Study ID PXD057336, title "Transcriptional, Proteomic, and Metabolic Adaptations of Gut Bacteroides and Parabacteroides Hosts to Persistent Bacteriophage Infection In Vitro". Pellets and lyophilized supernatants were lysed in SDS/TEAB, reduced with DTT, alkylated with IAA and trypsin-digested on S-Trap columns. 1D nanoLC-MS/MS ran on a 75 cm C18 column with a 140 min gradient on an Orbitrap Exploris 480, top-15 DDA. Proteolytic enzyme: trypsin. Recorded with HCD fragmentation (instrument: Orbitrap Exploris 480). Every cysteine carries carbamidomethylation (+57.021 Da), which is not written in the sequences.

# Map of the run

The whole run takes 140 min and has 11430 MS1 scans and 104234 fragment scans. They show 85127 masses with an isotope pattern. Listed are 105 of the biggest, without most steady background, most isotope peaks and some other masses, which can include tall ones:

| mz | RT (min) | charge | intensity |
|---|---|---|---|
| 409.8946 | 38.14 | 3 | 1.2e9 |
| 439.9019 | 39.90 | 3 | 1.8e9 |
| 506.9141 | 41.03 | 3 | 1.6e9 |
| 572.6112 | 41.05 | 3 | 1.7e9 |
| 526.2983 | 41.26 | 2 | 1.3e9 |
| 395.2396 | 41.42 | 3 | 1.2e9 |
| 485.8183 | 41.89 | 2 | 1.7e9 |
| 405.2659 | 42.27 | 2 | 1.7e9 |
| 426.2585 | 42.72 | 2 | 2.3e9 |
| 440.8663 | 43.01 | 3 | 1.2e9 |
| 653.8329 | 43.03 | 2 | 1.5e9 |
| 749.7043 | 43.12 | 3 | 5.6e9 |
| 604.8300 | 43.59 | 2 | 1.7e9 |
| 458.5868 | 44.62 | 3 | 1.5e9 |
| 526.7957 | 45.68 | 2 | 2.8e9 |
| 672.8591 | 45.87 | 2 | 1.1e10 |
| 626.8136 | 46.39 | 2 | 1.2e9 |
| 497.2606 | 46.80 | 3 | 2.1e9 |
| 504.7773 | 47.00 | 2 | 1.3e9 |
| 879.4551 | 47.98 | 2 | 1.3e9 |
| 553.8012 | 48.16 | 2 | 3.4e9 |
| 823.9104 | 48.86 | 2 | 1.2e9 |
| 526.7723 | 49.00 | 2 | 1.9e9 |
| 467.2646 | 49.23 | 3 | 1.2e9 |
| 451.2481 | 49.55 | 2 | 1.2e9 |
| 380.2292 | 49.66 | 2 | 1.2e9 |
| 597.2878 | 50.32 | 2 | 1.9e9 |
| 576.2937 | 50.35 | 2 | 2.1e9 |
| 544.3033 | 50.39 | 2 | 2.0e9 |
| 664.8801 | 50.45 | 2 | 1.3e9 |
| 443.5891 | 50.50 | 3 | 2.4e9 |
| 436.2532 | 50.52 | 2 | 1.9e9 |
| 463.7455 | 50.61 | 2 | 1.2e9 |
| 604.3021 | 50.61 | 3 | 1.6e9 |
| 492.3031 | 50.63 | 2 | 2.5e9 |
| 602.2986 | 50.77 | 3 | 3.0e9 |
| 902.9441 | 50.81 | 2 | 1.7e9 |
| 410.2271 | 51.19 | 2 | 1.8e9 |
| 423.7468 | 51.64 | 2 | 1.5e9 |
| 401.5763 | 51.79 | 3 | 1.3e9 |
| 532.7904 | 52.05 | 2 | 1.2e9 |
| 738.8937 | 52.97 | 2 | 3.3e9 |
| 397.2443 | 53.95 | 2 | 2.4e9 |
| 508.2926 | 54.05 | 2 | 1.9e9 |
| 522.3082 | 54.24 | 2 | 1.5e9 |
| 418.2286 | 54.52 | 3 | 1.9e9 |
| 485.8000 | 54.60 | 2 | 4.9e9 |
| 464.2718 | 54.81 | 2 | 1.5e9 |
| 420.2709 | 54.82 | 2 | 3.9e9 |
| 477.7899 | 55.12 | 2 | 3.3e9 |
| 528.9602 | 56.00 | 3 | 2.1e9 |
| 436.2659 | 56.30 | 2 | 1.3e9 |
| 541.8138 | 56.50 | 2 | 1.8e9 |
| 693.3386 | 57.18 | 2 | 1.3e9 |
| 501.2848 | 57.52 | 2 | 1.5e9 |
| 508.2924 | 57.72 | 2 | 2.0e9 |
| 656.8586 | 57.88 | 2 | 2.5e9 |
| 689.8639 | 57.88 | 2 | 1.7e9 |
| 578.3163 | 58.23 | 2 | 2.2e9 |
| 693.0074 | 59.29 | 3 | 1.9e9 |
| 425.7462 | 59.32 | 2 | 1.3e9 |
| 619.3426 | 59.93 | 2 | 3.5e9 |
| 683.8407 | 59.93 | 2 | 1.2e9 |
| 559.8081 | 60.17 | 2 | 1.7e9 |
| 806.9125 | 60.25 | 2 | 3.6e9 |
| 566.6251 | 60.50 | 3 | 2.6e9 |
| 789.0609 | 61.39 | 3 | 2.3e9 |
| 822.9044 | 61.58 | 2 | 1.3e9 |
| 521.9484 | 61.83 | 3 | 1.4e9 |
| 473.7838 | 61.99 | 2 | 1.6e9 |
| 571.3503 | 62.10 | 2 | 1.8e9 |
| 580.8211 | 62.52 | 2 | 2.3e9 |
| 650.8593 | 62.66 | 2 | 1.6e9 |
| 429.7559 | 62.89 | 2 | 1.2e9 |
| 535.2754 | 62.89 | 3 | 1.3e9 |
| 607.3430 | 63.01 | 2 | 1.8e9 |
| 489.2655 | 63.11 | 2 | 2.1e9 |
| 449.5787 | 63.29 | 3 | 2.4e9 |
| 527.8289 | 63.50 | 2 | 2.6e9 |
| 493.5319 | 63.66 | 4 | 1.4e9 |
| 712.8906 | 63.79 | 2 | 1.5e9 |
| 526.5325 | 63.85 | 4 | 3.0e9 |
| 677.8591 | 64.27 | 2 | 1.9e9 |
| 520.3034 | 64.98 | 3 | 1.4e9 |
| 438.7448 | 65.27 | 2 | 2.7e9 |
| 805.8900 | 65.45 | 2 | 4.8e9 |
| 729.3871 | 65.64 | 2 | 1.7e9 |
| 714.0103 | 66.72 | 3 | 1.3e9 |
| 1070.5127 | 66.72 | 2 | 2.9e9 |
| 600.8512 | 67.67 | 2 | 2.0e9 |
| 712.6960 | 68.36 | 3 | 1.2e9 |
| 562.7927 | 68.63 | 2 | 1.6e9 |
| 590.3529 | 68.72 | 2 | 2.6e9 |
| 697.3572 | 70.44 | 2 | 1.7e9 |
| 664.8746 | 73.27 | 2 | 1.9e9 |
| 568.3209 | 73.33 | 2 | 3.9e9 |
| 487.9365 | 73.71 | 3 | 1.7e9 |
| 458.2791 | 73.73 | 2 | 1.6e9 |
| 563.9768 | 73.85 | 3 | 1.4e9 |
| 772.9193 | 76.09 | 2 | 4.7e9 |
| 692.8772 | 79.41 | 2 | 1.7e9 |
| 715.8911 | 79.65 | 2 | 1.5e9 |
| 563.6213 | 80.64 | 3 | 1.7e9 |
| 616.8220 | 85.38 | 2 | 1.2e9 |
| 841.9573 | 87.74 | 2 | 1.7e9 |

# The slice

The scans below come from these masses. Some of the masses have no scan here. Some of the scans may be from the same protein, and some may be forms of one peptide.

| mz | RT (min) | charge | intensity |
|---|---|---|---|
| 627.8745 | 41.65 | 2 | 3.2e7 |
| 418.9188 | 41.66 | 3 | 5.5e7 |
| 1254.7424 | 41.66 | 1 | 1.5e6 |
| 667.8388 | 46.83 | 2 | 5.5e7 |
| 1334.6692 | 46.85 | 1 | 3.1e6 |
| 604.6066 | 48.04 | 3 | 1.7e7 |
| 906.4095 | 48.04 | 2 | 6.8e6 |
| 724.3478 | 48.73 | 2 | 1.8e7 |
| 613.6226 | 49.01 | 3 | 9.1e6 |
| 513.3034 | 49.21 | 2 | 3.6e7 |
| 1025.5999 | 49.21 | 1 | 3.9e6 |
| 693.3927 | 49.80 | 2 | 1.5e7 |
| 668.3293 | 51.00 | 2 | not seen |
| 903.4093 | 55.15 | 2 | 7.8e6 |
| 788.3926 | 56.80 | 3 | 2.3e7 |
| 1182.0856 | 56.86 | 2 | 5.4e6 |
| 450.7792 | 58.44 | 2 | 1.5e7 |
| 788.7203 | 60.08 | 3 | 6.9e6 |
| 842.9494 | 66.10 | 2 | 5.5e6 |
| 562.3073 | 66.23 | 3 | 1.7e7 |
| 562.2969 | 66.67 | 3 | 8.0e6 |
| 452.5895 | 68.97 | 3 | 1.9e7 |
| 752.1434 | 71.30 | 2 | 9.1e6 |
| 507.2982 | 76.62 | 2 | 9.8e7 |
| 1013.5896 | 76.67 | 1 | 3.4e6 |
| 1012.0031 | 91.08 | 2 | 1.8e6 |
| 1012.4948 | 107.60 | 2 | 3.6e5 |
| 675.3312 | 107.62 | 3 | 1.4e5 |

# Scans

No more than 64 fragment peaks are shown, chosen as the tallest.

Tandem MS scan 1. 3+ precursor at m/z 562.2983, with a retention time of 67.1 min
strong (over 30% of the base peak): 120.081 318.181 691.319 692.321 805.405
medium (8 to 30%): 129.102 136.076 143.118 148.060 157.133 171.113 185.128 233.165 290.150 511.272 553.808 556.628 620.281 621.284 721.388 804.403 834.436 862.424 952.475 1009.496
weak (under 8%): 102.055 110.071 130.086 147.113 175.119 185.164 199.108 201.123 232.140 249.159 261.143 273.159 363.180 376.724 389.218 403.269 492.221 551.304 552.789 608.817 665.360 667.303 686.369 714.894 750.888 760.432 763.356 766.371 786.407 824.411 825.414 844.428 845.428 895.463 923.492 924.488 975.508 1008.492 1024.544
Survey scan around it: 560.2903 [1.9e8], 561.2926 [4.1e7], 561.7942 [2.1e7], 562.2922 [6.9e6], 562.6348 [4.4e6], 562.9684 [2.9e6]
Peak labels: 102.055 = immonium E; 129.102 = y1-H2O+; 130.086 = y1-NH3+; 136.076 = immonium Y; 147.113 = y1+; 157.133 = a2+; 185.128 = b2+; 556.628 = precursor-NH3+++; 686.369 = y12++; 750.888 = y13++; 760.432 = y7+; 786.407 = y14++; 923.492 = y8+; 924.488 = y8+ 13C; 1024.544 = y9+
Hits:
1. IAEAYLTYAEASVRK 90%
From: RagB/SusD family nutrient uptake outer membrane protein (DWZ95_09575, A0A415NA75, Bacteroides intestinalis)

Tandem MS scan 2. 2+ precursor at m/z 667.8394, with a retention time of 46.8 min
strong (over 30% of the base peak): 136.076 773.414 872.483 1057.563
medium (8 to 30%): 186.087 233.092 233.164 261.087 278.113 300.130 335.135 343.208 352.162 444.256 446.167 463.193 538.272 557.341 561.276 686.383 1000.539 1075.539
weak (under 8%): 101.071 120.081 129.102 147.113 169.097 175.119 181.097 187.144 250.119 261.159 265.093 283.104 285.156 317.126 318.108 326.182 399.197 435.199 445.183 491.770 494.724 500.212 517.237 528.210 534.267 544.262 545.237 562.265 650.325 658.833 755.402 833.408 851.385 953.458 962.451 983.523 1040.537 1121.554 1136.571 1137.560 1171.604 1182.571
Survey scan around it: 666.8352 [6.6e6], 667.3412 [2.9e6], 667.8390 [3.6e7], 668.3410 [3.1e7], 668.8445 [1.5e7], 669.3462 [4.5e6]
Peak labels: 101.071 = immonium Q; 136.076 = immonium Y; 169.097 = PA internal; 175.119 = y1+; 186.087 = GQ internal; 250.119 = a2+; 261.087 = b2-NH3+; 278.113 = b2+; 285.156 = GQV internal; 300.130 = NGQ internal; 317.126 = b3-H2O+; 318.108 = b3-NH3+; 326.182 = y3-NH3+; 335.135 = b3+; 343.208 = y3+; 399.197 = NGQV internal; 435.199 = a4+; 444.256 = y4+; 445.183 = b4-H2O+; 446.167 = b4-NH3+; 463.193 = b4+; 491.770 = y9-H2O++; 534.267 = a5+; 545.237 = b5-NH3+; 557.341 = y5+; 562.265 = b5+; 658.833 = precursor-H2O++; 686.383 = y6+; 755.402 = y7-H2O+; 773.414 = y7+; 872.483 = y8+; 983.523 = y9-NH3+; 1000.539 = y9+; 1040.537 = y10-NH3+; 1057.563 = y10+; 1171.604 = y11+
Hits:
1. YNGQVSEITPAR 99%
From: D-alanine--D-alanine ligase (ddl, A0AB37M5Z0, Bacteroides intestinalis)

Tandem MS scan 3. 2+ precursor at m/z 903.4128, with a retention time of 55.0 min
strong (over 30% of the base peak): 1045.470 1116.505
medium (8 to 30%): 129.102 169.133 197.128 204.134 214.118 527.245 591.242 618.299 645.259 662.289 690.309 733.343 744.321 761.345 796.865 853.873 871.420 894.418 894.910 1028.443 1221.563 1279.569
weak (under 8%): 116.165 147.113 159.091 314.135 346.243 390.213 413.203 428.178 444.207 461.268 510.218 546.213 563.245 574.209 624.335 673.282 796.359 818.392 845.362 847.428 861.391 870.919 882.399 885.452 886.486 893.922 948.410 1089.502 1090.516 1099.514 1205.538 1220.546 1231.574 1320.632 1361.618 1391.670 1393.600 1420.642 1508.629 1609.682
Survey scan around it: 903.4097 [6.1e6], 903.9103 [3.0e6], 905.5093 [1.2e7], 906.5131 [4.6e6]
Peak labels: 129.102 = y1-H2O+; 147.113 = y1+; 159.091 = immonium W; 169.133 = a2+; 197.128 = b2+; 204.134 = y2+; 314.135 = PTD internal; 390.213 = y3+; 413.203 = b4+; 428.178 = PTDN internal; 510.218 = b5-NH3+; 527.245 = b5+; 591.242 = PTDNY internal; 618.299 = y5+; 673.282 = b6-NH3+; 690.309 = b6+; 744.321 = b7-NH3+; 761.345 = b7+; 845.362 = y16-NH3++; 853.873 = y16++; 861.391 = y8+; 948.410 = y9+; 1028.443 = y10-NH3+; 1045.470 = y10+; 1116.505 = y11+; 1279.569 = y12+; 1393.600 = y13+; 1508.629 = y14+; 1609.682 = y15+
Hits:
1. VPTDNYAPSGADNNWGK 99%
From: RagB/SusD family nutrient uptake outer membrane protein (DWZ95_09575, A0A415NA75, Bacteroides intestinalis)

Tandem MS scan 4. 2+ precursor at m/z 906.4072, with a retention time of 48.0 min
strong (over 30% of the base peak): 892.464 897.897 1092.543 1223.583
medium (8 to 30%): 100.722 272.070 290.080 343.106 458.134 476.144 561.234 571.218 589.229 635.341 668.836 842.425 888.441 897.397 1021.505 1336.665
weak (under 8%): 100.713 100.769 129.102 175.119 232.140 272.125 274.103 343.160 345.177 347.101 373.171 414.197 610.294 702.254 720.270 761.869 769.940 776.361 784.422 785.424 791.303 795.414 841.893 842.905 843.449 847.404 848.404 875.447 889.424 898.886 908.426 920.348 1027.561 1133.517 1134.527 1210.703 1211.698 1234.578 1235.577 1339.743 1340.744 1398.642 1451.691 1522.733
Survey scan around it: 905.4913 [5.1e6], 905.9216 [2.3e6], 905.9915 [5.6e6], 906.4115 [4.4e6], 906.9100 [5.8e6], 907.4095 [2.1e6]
Peak labels: 175.119 = y1+; 232.140 = y2+; 272.070 = b2-H2O+; 290.080 = b2+; 343.106 = b3-H2O+; 347.101 = CAD internal; 458.134 = b4-H2O+; 476.144 = b4+; 561.234 = a5+; 571.218 = b5-H2O+; 589.229 = b5+; 610.294 = y5+; 668.836 = y12++; 702.254 = b6-H2O+; 720.270 = b6+; 761.869 = y14++; 791.303 = b7+; 795.414 = y7+; 892.464 = y8+; 897.397 = precursor-H2O++; 897.897 = precursor-NH3++; 920.348 = b8+; 1021.505 = y9+; 1092.543 = y10+; 1223.583 = y11+; 1336.665 = y12+; 1451.691 = y13+; 1522.733 = y14+
Hits:
1. ECADLMAEPGKNTYGR 99%
From: RagB/SusD family nutrient uptake outer membrane protein (DWZ95_09575, A0A415NA75, Bacteroides intestinalis)

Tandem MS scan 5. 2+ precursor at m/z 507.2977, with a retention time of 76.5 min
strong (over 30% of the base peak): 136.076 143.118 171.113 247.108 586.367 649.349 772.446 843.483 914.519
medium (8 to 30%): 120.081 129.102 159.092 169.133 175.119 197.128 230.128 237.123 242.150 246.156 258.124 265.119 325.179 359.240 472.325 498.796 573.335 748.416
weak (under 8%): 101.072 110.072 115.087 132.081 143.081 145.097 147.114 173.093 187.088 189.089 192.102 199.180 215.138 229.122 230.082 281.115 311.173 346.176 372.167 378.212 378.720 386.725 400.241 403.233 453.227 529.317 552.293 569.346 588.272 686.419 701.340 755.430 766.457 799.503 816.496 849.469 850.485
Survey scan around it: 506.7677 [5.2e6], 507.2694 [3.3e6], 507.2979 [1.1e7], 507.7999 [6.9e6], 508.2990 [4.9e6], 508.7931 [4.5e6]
Peak labels: 115.087 = AA-CO internal; 143.081 = AA internal; 143.118 = a2+; 159.092 = immonium W; 171.113 = b2+; 175.119 = y1+; 230.128 = AW-CO internal; 242.150 = b3+; 246.156 = y2+; 258.124 = AW internal; 359.240 = y3+; 372.167 = AWN internal; 378.212 = y6-NH3++; 386.725 = y6++; 472.325 = y4+; 586.367 = y5+; 772.446 = y6+; 843.483 = y7+; 914.519 = y8+
Hits:
1. VAAWNLLAR 99%
From: RagB/SusD family nutrient uptake outer membrane protein (DWZ95_09575, A0A415NA75, Bacteroides intestinalis)
Apparently also in the isolation window: YTVPVMFR (2+), giving 265.119 = b2+; 453.227 = y3+; 552.293 = y4+; 649.349 = y5+; 748.416 = y6+; 849.469 = y7+

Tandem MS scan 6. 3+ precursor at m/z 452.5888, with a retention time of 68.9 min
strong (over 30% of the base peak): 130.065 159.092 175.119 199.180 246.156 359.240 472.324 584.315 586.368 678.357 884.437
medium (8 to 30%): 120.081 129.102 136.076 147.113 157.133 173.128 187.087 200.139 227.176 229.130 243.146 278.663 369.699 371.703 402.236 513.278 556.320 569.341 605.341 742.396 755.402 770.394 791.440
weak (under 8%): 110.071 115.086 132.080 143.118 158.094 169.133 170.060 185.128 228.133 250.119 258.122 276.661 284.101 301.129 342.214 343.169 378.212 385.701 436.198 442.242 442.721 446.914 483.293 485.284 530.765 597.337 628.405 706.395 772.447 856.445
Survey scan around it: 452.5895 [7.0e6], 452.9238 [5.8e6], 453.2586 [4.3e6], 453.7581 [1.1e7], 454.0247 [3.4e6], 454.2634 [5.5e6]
Relative to scan 5, the neutral mass is about 342.16 Da heavier. The peaks in common include that scan's y1+, y2+, y3+, y4+, y5+ and y6+. Moved by the same mass: that scan's b2+ to 513.278 (b5+ here), b3+ to 584.315 (b6+ here).
Peak labels: 157.133 = LA-CO internal; 158.094 = y1-NH3+; 159.092 = immonium W; 175.119 = y1+; 185.128 = LA internal; 199.180 = LL-CO internal; 200.139 = NL-CO internal; 227.176 = LL internal; 228.133 = NL internal; 229.130 = y2-NH3+; 246.156 = y2+; 258.122 = AW internal; 301.129 = WN internal; 342.214 = y3-NH3+; 343.169 = b3+; 359.240 = y3+; 378.212 = y6-NH3++; 385.701 = b7++; 442.242 = b4+; 442.721 = b8++; 446.914 = precursor-NH3+++; 472.324 = y4+; 485.284 = a5+; 513.278 = b5+; 556.320 = a6+; 569.341 = y5-NH3+; 584.315 = b6+; 586.368 = y5+; 742.396 = a7+; 770.394 = b7+; 772.447 = y6+; 856.445 = a8+; 884.437 = b8+
Hits:
1. ADRVAAWNLLAR 99%
From: RagB/SusD family nutrient uptake outer membrane protein (DWZ95_09575, A0A415NA75, Bacteroides intestinalis)

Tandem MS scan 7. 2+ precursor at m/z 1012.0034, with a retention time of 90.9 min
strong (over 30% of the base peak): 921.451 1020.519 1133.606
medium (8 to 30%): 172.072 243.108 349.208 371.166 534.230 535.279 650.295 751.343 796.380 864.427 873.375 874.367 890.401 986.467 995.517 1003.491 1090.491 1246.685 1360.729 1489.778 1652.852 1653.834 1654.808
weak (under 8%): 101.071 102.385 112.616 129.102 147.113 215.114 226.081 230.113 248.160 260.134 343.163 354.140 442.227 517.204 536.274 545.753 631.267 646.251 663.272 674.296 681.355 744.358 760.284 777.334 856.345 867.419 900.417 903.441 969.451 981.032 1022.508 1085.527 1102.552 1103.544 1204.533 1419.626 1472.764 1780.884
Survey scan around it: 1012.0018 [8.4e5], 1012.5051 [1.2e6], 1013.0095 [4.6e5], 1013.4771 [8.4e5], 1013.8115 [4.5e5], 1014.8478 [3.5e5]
Peak labels: 101.071 = immonium Q; 129.102 = y1-H2O+; 147.113 = y1+; 172.072 = b2+; 215.114 = a3+; 226.081 = b3-NH3+; 243.108 = b3+; 248.160 = y2+; 349.208 = y3+; 354.140 = b4-NH3+; 371.166 = b4+; 517.204 = b5-NH3+; 534.230 = b5+; 535.279 = y5+; 646.251 = b6-NH3+; 650.295 = y6+; 663.272 = b6+; 751.343 = y7+; 760.284 = b7-NH3+; 864.427 = y8+; 873.375 = b8-NH3+; 890.401 = b8+; 903.441 = y9-H2O+; 921.451 = y9+; 986.467 = b9-NH3+; 1003.491 = b9+; 1020.519 = y10+; 1085.527 = b10-NH3+; 1102.552 = b10+; 1133.606 = y11+; 1246.685 = y12+; 1360.729 = y13+; 1472.764 = y14-NH3+; 1489.778 = y14+; 1652.852 = y15+; 1780.884 = y16+
Hits:
1. NGAQYENLLVGLTDGETTK 99%
From: RagB/SusD family nutrient uptake outer membrane protein (DWZ95_09575, A0A415NA75, Bacteroides intestinalis)

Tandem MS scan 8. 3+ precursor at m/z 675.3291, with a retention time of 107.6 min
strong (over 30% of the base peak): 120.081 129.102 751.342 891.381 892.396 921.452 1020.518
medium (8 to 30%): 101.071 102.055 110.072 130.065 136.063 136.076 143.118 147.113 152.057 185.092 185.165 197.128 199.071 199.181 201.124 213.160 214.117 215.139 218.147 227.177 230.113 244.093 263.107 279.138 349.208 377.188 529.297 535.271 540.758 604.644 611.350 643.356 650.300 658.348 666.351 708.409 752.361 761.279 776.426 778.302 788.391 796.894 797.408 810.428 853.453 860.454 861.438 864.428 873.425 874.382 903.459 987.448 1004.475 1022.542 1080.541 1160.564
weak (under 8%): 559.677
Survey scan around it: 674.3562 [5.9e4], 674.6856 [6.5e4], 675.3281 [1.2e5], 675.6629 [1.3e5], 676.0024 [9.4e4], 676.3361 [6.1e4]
Against scan 7, this peptide measures about 0.97 Da heavier. Recurring here: scan 7's y1+, y3+, y5+, y6+, y7+, y8+, y9+ and y10+. Moved by the same mass: that scan's b8+ to 891.381, b9+ to 1004.475.
Peak labels: 101.071 = immonium Q; 102.055 = immonium E; 129.102 = y1-H2O+; 136.076 = immonium Y; 147.113 = y1+; 185.165 = LV-CO internal; 197.128 = LT-H2O internal; 199.181 = LL-CO internal; 213.160 = LV internal; 215.139 = LT internal; 227.177 = LL internal; 244.093 = b3+; 349.208 = y3+; 535.271 = y5+; 650.300 = y6+; 751.342 = y7+; 761.279 = b7-NH3+; 778.302 = b7+; 864.428 = y8+; 891.381 = b8+; 921.452 = y9+; 987.448 = b9-NH3+; 1004.475 = b9+; 1020.518 = y10+; 1160.564 = b11+
Hits:
1. N(deam)GAQYENLLVGLTDGETTK 95%
From: RagB/SusD family nutrient uptake outer membrane protein (DWZ95_09575, A0A415NA75, Bacteroides intestinalis)

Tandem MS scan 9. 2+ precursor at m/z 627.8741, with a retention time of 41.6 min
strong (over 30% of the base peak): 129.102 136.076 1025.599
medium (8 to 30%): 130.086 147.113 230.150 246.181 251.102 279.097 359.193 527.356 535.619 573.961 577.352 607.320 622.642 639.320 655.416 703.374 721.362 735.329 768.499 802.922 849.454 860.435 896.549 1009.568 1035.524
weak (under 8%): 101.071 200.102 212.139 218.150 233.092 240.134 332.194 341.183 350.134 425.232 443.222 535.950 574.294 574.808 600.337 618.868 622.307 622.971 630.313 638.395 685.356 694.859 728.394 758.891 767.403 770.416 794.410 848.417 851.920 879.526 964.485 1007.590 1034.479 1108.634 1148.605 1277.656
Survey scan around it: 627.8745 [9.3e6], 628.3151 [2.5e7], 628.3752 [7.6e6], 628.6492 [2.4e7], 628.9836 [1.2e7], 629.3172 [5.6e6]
Peak labels: 101.071 = immonium Q; 129.102 = y1-H2O+; 130.086 = y1-NH3+; 147.113 = y1+; 212.139 = b2-H2O+; 230.150 = b2+; 246.181 = y2+; 341.183 = b3-H2O+; 359.193 = b3+; 527.356 = y5+; 577.352 = y10++; 600.337 = b5+; 618.868 = precursor-H2O++; 655.416 = y6+; 728.394 = b6+; 768.499 = y7+; 879.526 = y8-NH3+; 896.549 = y8+; 1007.590 = y9-H2O+; 1009.568 = b9+; 1025.599 = y9+; 1108.634 = b10+
Hits:
1. TKEQIQPAIVK 99%
From: D-alanine--D-alanine ligase (ddl, A0AB37M5Z0, Bacteroides intestinalis)
Apparently also in the isolation window: YDAQKEIADKNFQNAK (3+), giving 218.150 = y2+; 279.097 = b2+; 332.194 = y3+; 350.134 = b3+; 607.320 = y5+; 721.362 = y6+; 735.329 = b6+; 848.417 = b7+; 849.454 = y7+; 964.485 = y8+; 1034.479 = b9+; 1035.524 = y9+; 1148.605 = y10+; 1277.656 = y11+

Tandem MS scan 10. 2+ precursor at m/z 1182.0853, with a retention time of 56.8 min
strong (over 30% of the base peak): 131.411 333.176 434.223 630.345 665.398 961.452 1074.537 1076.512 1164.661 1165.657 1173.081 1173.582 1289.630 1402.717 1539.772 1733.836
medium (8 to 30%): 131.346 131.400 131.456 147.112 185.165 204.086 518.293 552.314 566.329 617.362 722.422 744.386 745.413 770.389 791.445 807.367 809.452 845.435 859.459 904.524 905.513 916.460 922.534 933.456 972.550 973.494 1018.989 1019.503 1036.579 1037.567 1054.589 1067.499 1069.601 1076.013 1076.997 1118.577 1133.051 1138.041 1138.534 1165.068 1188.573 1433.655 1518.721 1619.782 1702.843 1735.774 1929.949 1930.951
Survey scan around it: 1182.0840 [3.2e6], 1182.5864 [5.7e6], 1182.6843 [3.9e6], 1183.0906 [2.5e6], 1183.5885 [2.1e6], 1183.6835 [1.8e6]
Peak labels: 147.112 = y1+; 185.165 = a2+; 333.176 = y3+; 434.223 = y4+; 630.345 = y6+; 744.386 = y7+; 770.389 = y15++; 807.367 = b7-NH3+; 845.435 = y8+; 933.456 = y17++; 961.452 = b8+; 973.494 = y10+; 1018.989 = y19++; 1067.499 = y20-NH3++; 1074.537 = b9+; 1076.013 = y20++; 1076.512 = y20++ 13C; 1173.081 = precursor-H2O++; 1173.582 = precursor-NH3++; 1188.573 = b10+; 1289.630 = b11+; 1402.717 = y14+; 1518.721 = b14+; 1539.772 = y15+; 1619.782 = b15+; 1702.843 = y16+; 1733.836 = b16+; 1929.949 = b18+; 1930.951 = b18+ 13C
Hits:
1. VINNGYYHLNTTGATNPVTGEK 99%
From: RagB/SusD family nutrient uptake outer membrane protein (DWZ95_09575, A0A415NA75, Bacteroides intestinalis)

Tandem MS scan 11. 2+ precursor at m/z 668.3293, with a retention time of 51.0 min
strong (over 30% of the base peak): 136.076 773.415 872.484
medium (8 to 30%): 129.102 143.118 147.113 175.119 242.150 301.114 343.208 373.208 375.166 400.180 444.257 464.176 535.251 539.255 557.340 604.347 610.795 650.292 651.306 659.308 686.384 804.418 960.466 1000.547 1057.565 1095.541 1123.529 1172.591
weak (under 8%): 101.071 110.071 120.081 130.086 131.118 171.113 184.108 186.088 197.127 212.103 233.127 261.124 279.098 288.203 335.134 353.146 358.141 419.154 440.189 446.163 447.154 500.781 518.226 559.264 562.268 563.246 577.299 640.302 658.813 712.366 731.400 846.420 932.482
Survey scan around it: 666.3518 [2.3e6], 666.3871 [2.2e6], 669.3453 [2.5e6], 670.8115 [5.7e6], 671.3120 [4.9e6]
Compared with scan 2, this peptide measures about 0.98 Da heavier. The peaks in common include that scan's y3+, y4+, y5+, y6+, y7+, y8+, y9+ and y10+. Shifted by that mass: scan 2's b2+ to 279.098, b4+ to 464.176, b5+ to 563.246, y11+ to 1172.591.
Peak labels: 101.071 = immonium Q; 136.076 = immonium Y; 175.119 = y1+; 186.088 = GQ internal; 279.098 = b2+; 301.114 = N(deam)GQ internal; 343.208 = y3+; 400.180 = N(deam)GQV internal; 444.257 = y4+; 446.163 = b4-H2O+; 447.154 = b4-NH3+; 464.176 = b4+; 535.251 = a5+; 557.340 = y5+; 563.246 = b5+; 686.384 = y6+; 773.415 = y7+; 872.484 = y8+; 1000.547 = y9+; 1057.565 = y10+; 1172.591 = y11+
Hits:
1. YN(deam)GQVSEITPAR 99%
From: D-alanine--D-alanine ligase (ddl, A0AB37M5Z0, Bacteroides intestinalis)

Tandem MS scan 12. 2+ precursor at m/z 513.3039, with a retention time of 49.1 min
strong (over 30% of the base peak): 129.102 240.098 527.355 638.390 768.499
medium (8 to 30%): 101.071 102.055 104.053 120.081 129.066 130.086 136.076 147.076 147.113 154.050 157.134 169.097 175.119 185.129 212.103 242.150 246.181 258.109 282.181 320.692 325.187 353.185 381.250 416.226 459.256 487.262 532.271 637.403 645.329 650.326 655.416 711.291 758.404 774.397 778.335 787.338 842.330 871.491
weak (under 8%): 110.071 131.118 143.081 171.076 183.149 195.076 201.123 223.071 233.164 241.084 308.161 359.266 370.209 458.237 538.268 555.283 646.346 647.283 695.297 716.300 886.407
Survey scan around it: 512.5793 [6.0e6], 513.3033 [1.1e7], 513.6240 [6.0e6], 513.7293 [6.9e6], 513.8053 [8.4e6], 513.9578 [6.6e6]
Relative to scan 9, the neutral mass is about 229.14 Da lighter. Shared peaks include that scan's y1+, y2+, y5+, y6+ and y7+.
Peak labels: 101.071 = immonium Q; 102.055 = a1+; 129.102 = y1-H2O+; 130.086 = y1-NH3+; 147.113 = y1+; 240.098 = b2-H2O+; 241.084 = b2-NH3+; 246.181 = y2+; 258.109 = b2+; 282.181 = PAI internal; 353.185 = b3-H2O+; 359.266 = y3+; 370.209 = QIQ internal; 381.250 = PAIV internal; 527.355 = y5+; 638.390 = y6-NH3+; 655.416 = y6+; 768.499 = y7+
Hits:
1. EQIQPAIVK 99%
From: D-alanine--D-alanine ligase (ddl, A0AB37M5Z0, Bacteroides intestinalis)

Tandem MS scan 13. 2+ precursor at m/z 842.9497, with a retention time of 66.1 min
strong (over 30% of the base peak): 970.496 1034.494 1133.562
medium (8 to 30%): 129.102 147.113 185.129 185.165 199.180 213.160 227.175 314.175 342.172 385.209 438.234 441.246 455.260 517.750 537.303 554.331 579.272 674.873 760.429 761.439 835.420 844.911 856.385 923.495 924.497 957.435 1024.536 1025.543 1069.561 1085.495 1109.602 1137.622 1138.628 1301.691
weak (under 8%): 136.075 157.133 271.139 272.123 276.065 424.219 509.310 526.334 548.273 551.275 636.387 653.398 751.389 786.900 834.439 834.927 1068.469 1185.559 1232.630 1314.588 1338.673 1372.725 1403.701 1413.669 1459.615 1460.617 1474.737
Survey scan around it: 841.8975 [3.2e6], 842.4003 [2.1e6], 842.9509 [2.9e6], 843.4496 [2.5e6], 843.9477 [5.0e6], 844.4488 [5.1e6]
Same neutral mass as scan 1, in a different charge state. Recurring here: scan 1's b2+, y1+, y7+, y8+ and y9+.
Peak labels: 129.102 = y1-H2O+; 136.075 = immonium Y; 147.113 = y1+; 157.133 = a2+; 185.129 = b2+; 314.175 = b3+; 385.209 = b4+; 548.273 = b5+; 760.429 = y7+; 834.439 = precursor-NH3++; 923.495 = y8+; 1024.536 = y9+; 1137.622 = y10+
Hits:
1. IAEAYLTYAEASVRK 90%
From: RagB/SusD family nutrient uptake outer membrane protein (DWZ95_09575, A0A415NA75, Bacteroides intestinalis)

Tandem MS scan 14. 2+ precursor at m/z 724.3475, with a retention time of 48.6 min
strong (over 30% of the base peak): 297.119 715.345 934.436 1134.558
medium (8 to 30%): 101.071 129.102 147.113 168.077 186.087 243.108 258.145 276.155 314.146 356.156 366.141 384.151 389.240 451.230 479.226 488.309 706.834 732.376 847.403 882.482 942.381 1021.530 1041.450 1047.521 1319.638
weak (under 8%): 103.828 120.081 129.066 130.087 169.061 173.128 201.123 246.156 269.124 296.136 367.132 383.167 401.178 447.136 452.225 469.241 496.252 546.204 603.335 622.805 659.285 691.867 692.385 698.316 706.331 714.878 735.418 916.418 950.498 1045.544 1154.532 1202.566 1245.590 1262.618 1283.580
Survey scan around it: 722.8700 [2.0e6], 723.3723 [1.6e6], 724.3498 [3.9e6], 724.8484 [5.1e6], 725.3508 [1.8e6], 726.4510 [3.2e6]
Peak labels: 101.071 = a1+; 129.102 = y1-H2O+; 130.087 = y1-NH3+; 147.113 = y1+; 168.077 = b2-H2O+; 169.061 = b2-NH3+; 173.128 = SI-CO internal; 186.087 = b2+; 201.123 = SI internal; 258.145 = y2-H2O+; 276.155 = y2+; 296.136 = b3-H2O+; 297.119 = b3-NH3+; 314.146 = b3+; 383.167 = b4-H2O+; 384.151 = b4-NH3+; 389.240 = y3+; 401.178 = b4+; 447.136 = SDED internal; 488.309 = y4+; 496.252 = b5-H2O+; 603.335 = y5+; 622.805 = y11-H2O++; 698.316 = b7-H2O+; 715.345 = precursor-H2O++; 732.376 = y6+; 847.403 = y7+; 916.418 = y8-H2O+; 934.436 = y8+; 942.381 = b9-H2O+; 1041.450 = b10-H2O+; 1047.521 = y9+; 1134.558 = y10+; 1154.532 = b11-H2O+; 1245.590 = y11-NH3+; 1262.618 = y11+; 1283.580 = b12-H2O+; 1319.638 = y12+
Hits:
1. QGQSISDEDVIEK 99%
From: D-alanine--D-alanine ligase (ddl, A0AB37M5Z0, Bacteroides intestinalis)

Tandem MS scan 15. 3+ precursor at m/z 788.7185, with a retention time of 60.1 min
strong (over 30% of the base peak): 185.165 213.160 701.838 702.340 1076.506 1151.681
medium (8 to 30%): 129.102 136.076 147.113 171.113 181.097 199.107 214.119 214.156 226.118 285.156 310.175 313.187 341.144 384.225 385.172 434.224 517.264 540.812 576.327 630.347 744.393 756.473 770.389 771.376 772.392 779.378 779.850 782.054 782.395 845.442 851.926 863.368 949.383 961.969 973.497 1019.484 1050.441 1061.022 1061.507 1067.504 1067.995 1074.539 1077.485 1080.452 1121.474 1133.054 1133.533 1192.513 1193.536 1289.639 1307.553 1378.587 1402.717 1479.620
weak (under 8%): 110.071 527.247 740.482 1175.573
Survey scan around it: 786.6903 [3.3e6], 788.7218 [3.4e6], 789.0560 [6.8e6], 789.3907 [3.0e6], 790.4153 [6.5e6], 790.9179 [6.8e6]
Relative to scan 10, this peptide measures about 0.98 Da heavier. The peaks in common include scan 10's y1+, y4+, y6+, y7+, y8+, y10+, y14+ and y15++. Moved by the same mass, divided by the ion's charge: scan 10's y19++ to 1019.484, y20++ to 1076.506.
Peak labels: 110.071 = immonium H; 129.102 = y1-H2O+; 136.076 = immonium Y; 147.113 = y1+; 185.165 = a2+; 213.160 = b2+; 310.175 = b3-NH3+; 434.224 = y4+; 630.347 = y6+; 744.393 = y7+; 770.389 = y15++; 845.442 = y8+; 851.926 = y16++; 961.969 = y18++; 973.497 = y10+; 1019.484 = y19++; 1067.504 = y20-H2O++; 1067.995 = y20-NH3++; 1074.539 = y11+; 1076.506 = y20++; 1133.054 = y21++; 1289.639 = y13+; 1402.717 = y14+
Hits:
1. VINN(deam)GYYHLNTTGATNPVTGEK 98%
From: RagB/SusD family nutrient uptake outer membrane protein (DWZ95_09575, A0A415NA75, Bacteroides intestinalis)

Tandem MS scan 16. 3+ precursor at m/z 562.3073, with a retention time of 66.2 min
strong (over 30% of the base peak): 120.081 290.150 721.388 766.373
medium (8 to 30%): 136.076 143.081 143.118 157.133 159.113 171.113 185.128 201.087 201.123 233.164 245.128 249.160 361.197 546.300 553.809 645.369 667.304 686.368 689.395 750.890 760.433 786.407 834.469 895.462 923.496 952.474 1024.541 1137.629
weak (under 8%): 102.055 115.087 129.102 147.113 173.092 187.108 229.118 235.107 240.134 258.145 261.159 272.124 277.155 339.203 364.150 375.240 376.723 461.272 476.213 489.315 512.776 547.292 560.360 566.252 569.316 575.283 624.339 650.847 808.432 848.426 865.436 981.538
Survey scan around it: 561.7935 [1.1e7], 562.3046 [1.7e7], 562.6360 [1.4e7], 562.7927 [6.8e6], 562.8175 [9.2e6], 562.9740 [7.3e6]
Same neutral mass as scan 13, in a different charge state and at about the same time. Recurring here: scan 13's b2+, y1+, y7+, y8+, y9+ and y10+.
Peak labels: 102.055 = immonium E; 129.102 = y1-H2O+; 136.076 = immonium Y; 147.113 = y1+; 157.133 = a2+; 185.128 = b2+; 240.134 = ASV-H2O internal; 258.145 = ASV internal; 272.124 = AEA internal; 364.150 = EAY internal; 489.315 = y4+; 512.776 = y9++; 569.316 = y10++; 650.847 = y11++; 686.368 = y12++; 689.395 = y6+; 750.890 = y13++; 760.433 = y7+; 786.407 = y14++; 923.496 = y8+; 1024.541 = y9+; 1137.629 = y10+
Hits:
1. IAEAYLTYAEASVRK 90%
From: RagB/SusD family nutrient uptake outer membrane protein (DWZ95_09575, A0A415NA75, Bacteroides intestinalis)
Apparently also in the isolation window: AAFLPYTNVK (2+), giving 143.081 = b2+; 290.150 = b3+; 461.272 = y4+; 624.339 = y5+; 721.388 = y6+; 834.469 = y7+; 981.538 = y8+

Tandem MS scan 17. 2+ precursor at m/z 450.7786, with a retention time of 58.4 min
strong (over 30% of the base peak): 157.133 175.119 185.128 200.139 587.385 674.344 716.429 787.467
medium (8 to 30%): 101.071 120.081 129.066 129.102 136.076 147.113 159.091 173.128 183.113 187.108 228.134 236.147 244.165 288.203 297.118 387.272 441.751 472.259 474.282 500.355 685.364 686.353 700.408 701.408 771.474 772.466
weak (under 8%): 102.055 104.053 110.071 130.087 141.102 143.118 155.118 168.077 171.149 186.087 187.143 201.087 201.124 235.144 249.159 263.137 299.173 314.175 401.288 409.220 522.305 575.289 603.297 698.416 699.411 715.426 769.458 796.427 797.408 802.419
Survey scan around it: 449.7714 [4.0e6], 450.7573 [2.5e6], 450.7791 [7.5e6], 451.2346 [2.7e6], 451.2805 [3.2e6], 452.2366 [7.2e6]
Peak labels: 102.055 = immonium E; 157.133 = a2+; 173.128 = SL-CO internal; 175.119 = y1+; 183.113 = SL-H2O internal; 185.128 = b2+; 201.087 = AE internal; 201.124 = SL internal; 288.203 = y2+; 314.175 = b3+; 387.272 = y3+; 500.355 = y4+; 587.385 = y5+; 698.416 = y6-H2O+; 716.429 = y6+; 769.458 = y7-H2O+; 787.467 = y7+
Hits:
1. IAESLVLR 99%
From: D-alanine--D-alanine ligase (ddl, A0AB37M5Z0, Bacteroides intestinalis)

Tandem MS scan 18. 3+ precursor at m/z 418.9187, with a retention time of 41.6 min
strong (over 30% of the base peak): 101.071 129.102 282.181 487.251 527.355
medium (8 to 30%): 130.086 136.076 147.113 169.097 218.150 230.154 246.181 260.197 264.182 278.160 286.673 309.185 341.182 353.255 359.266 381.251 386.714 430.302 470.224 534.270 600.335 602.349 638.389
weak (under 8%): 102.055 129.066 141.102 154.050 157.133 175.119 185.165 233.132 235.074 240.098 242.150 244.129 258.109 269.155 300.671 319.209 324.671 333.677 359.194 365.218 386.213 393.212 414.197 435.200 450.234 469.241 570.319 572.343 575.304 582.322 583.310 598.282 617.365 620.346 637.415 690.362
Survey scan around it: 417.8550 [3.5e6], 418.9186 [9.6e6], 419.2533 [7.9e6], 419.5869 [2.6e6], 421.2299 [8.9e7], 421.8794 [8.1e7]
Same neutral mass as scan 9, in a different charge state and at about the same time. Recurring here: that scan's b3+, b5+, y1+, y2+ and y5+.
Peak labels: 101.071 = immonium Q; 102.055 = immonium E; 129.102 = y1-H2O+; 130.086 = y1-NH3+; 141.102 = PA-CO internal; 147.113 = y1+; 169.097 = PA internal; 240.098 = EQ-H2O internal; 242.150 = QI internal; 244.129 = b4++; 246.181 = y2+; 258.109 = EQ internal; 264.182 = y5++; 282.181 = PAI internal; 300.671 = b5++; 341.182 = b3-H2O+; 359.194 = b3+; 359.266 = y3+; 381.251 = PAIV internal; 430.302 = y4+; 469.241 = b4-H2O+; 470.224 = b4-NH3+; 487.251 = b4+; 527.355 = y5+; 572.343 = a5+; 582.322 = b5-H2O+; 583.310 = b5-NH3+; 600.335 = b5+; 638.389 = y6-NH3+
Hits:
1. TKEQIQPAIVK 99%
From: D-alanine--D-alanine ligase (ddl, A0AB37M5Z0, Bacteroides intestinalis)

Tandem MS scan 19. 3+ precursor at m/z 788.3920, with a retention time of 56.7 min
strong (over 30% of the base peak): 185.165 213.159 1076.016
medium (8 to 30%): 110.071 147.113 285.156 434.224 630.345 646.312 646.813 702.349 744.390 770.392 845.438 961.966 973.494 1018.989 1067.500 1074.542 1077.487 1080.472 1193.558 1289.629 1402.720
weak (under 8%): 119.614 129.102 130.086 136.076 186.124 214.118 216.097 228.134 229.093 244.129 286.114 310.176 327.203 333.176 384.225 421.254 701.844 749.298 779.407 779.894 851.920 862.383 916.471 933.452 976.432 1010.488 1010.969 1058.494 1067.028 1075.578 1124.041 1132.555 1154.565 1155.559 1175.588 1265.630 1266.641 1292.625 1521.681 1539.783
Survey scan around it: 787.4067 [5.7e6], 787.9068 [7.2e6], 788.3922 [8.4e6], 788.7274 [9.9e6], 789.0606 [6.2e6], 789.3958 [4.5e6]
Same neutral mass as scan 10, in a different charge state and at about the same time. The peaks in common include that scan's y8+, y10+, y14+, y15+, y15++, y17++, y19++ and y20++.
Peak labels: 110.071 = immonium H; 129.102 = y1-H2O+; 130.086 = y1-NH3+; 136.076 = immonium Y; 147.113 = y1+; 185.165 = a2+; 213.159 = b2+; 216.097 = NT internal; 228.134 = IN internal; 229.093 = NN internal; 286.114 = NNG internal; 310.176 = b3-NH3+; 327.203 = b3+; 333.176 = y3+; 434.224 = y4+; 630.345 = y6+; 744.390 = y7+; 770.392 = y15++; 845.438 = y8+; 851.920 = y16++; 916.471 = y9+; 933.452 = y17++; 961.966 = y18++; 973.494 = y10+; 1018.989 = y19++; 1067.500 = y20-NH3++; 1074.542 = b9+; 1076.016 = y20++; 1124.041 = y21-NH3++; 1132.555 = y21++; 1175.588 = y12+; 1289.629 = b11+; 1402.720 = y14+; 1539.783 = y15+
Hits:
1. VINNGYYHLNTTGATNPVTGEK 99%
From: RagB/SusD family nutrient uptake outer membrane protein (DWZ95_09575, A0A415NA75, Bacteroides intestinalis)

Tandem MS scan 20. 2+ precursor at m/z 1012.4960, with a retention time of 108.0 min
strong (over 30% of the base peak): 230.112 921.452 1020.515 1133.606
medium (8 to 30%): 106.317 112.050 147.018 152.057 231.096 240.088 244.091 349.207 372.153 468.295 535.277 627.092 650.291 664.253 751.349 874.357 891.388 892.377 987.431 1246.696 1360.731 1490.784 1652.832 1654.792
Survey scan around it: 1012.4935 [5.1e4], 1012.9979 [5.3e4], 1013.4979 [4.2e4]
Same neutral mass as scan 8, in a different charge state and at about the same time. Recurring here: that scan's b3+, b8+, y3+, y5+, y6+, y7+, y9+ and y10+.
Peak labels: 231.096 = ET internal; 244.091 = b3+; 349.207 = y3+; 372.153 = b4+; 535.277 = y5+; 650.291 = y6+; 664.253 = b6+; 751.349 = y7+; 874.357 = b8-NH3+; 891.388 = b8+; 921.452 = y9+; 987.431 = b9-NH3+; 1020.515 = y10+; 1133.606 = y11+; 1246.696 = y12+; 1360.731 = y13+; 1652.832 = y15+
Hits:
1. N(deam)GAQYENLLVGLTDGETTK 95%
From: RagB/SusD family nutrient uptake outer membrane protein (DWZ95_09575, A0A415NA75, Bacteroides intestinalis)

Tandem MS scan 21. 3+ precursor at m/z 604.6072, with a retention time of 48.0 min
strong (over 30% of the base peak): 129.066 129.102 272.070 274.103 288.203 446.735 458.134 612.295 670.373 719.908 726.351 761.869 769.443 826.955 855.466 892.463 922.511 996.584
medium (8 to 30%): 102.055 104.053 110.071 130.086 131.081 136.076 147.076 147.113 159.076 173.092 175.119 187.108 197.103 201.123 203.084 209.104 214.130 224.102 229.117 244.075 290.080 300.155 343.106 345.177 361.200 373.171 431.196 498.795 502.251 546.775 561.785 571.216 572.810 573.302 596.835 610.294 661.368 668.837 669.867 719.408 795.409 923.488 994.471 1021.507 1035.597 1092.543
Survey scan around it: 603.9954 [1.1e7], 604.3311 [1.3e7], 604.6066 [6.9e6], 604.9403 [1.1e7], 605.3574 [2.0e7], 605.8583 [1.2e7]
Same neutral mass as scan 4, in a different charge state and at about the same time. Shared peaks include scan 4's y1+, y5+, y7+, y8+, y9+, y10+, y12++ and y14++.
Peak labels: 102.055 = a1+; 104.053 = immonium M; 136.076 = immonium Y; 175.119 = y1+; 201.123 = DL-CO internal; 203.084 = MA internal; 214.130 = y2-H2O+; 229.117 = DL internal; 272.070 = b2-H2O+; 290.080 = b2+; 300.155 = ADL internal; 343.106 = b3-H2O+; 431.196 = ADLM internal; 446.735 = y8++; 458.134 = b4-H2O+; 502.251 = y9-H2O++; 546.775 = y10++; 571.216 = b5-H2O+; 610.294 = y5+; 612.295 = y11++; 668.837 = y12++; 726.351 = y13++; 761.869 = y14++; 795.409 = y7+; 892.463 = y8+; 1021.507 = y9+; 1092.543 = y10+
Hits:
1. ECADLMAEPGKNTYGR 99%
From: RagB/SusD family nutrient uptake outer membrane protein (DWZ95_09575, A0A415NA75, Bacteroides intestinalis)

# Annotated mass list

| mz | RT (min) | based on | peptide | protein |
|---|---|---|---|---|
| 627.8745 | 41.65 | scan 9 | TKEQIQPAIVK | ddl |
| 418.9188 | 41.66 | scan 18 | TKEQIQPAIVK | ddl |
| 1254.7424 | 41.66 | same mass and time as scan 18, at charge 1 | TKEQIQPAIVK | ddl |
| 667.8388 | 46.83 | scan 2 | YNGQVSEITPAR | ddl |
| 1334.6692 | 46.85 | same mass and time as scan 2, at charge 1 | YNGQVSEITPAR | ddl |
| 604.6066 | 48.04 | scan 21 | ECADLMAEPGKNTYGR | RagB/SusD family nutrient uptake outer membrane protein (A0A415NA75) |
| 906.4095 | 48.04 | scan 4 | ECADLMAEPGKNTYGR | RagB/SusD family nutrient uptake outer membrane protein (A0A415NA75) |
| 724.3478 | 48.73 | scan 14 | QGQSISDEDVIEK | ddl |
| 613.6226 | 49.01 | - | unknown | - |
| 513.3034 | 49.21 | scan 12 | EQIQPAIVK | ddl |
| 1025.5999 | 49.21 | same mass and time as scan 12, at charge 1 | EQIQPAIVK | ddl |
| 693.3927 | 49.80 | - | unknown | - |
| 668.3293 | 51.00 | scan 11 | YN(deam)GQVSEITPAR | ddl |
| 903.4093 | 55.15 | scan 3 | VPTDNYAPSGADNNWGK | RagB/SusD family nutrient uptake outer membrane protein (A0A415NA75) |
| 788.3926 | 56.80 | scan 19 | VINNGYYHLNTTGATNPVTGEK | RagB/SusD family nutrient uptake outer membrane protein (A0A415NA75) |
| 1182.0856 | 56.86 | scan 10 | VINNGYYHLNTTGATNPVTGEK | RagB/SusD family nutrient uptake outer membrane protein (A0A415NA75) |
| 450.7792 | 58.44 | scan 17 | IAESLVLR | ddl |
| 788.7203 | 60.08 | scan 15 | VINN(deam)GYYHLNTTGATNPVTGEK | RagB/SusD family nutrient uptake outer membrane protein (A0A415NA75) |
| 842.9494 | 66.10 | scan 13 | IAEAYLTYAEASVRK | RagB/SusD family nutrient uptake outer membrane protein (A0A415NA75) |
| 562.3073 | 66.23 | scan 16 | IAEAYLTYAEASVRK | RagB/SusD family nutrient uptake outer membrane protein (A0A415NA75) |
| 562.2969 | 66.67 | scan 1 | IAEAYLTYAEASVRK | RagB/SusD family nutrient uptake outer membrane protein (A0A415NA75) |
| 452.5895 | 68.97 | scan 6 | ADRVAAWNLLAR | RagB/SusD family nutrient uptake outer membrane protein (A0A415NA75) |
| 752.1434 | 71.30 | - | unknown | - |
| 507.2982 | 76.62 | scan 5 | VAAWNLLAR | RagB/SusD family nutrient uptake outer membrane protein (A0A415NA75) |
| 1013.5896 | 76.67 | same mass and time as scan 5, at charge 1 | VAAWNLLAR | RagB/SusD family nutrient uptake outer membrane protein (A0A415NA75) |
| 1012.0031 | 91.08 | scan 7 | NGAQYENLLVGLTDGETTK | RagB/SusD family nutrient uptake outer membrane protein (A0A415NA75) |
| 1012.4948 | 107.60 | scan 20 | N(deam)GAQYENLLVGLTDGETTK | RagB/SusD family nutrient uptake outer membrane protein (A0A415NA75) |
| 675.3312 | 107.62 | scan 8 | N(deam)GAQYENLLVGLTDGETTK | RagB/SusD family nutrient uptake outer membrane protein (A0A415NA75) |

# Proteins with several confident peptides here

- Scans 1, 3, 4, 5, 6, 7, 8, 10, 13, 15, 16, 19, 20 and 21: 7 peptides of RagB/SusD family nutrient uptake outer membrane protein (DWZ95_09575, A0A415NA75, Bacteroides intestinalis). These scans cover residues 199-226, 250-271, 286-304, 321-337 and 424-438 of its 541 residues.
- Scans 2, 9, 11, 12, 14, 17 and 18: 5 peptides of D-alanine--D-alanine ligase (ddl, A0AB37M5Z0, Bacteroides intestinalis). These scans cover residues 131-151, 174-184 and 235-246 of its 324 residues.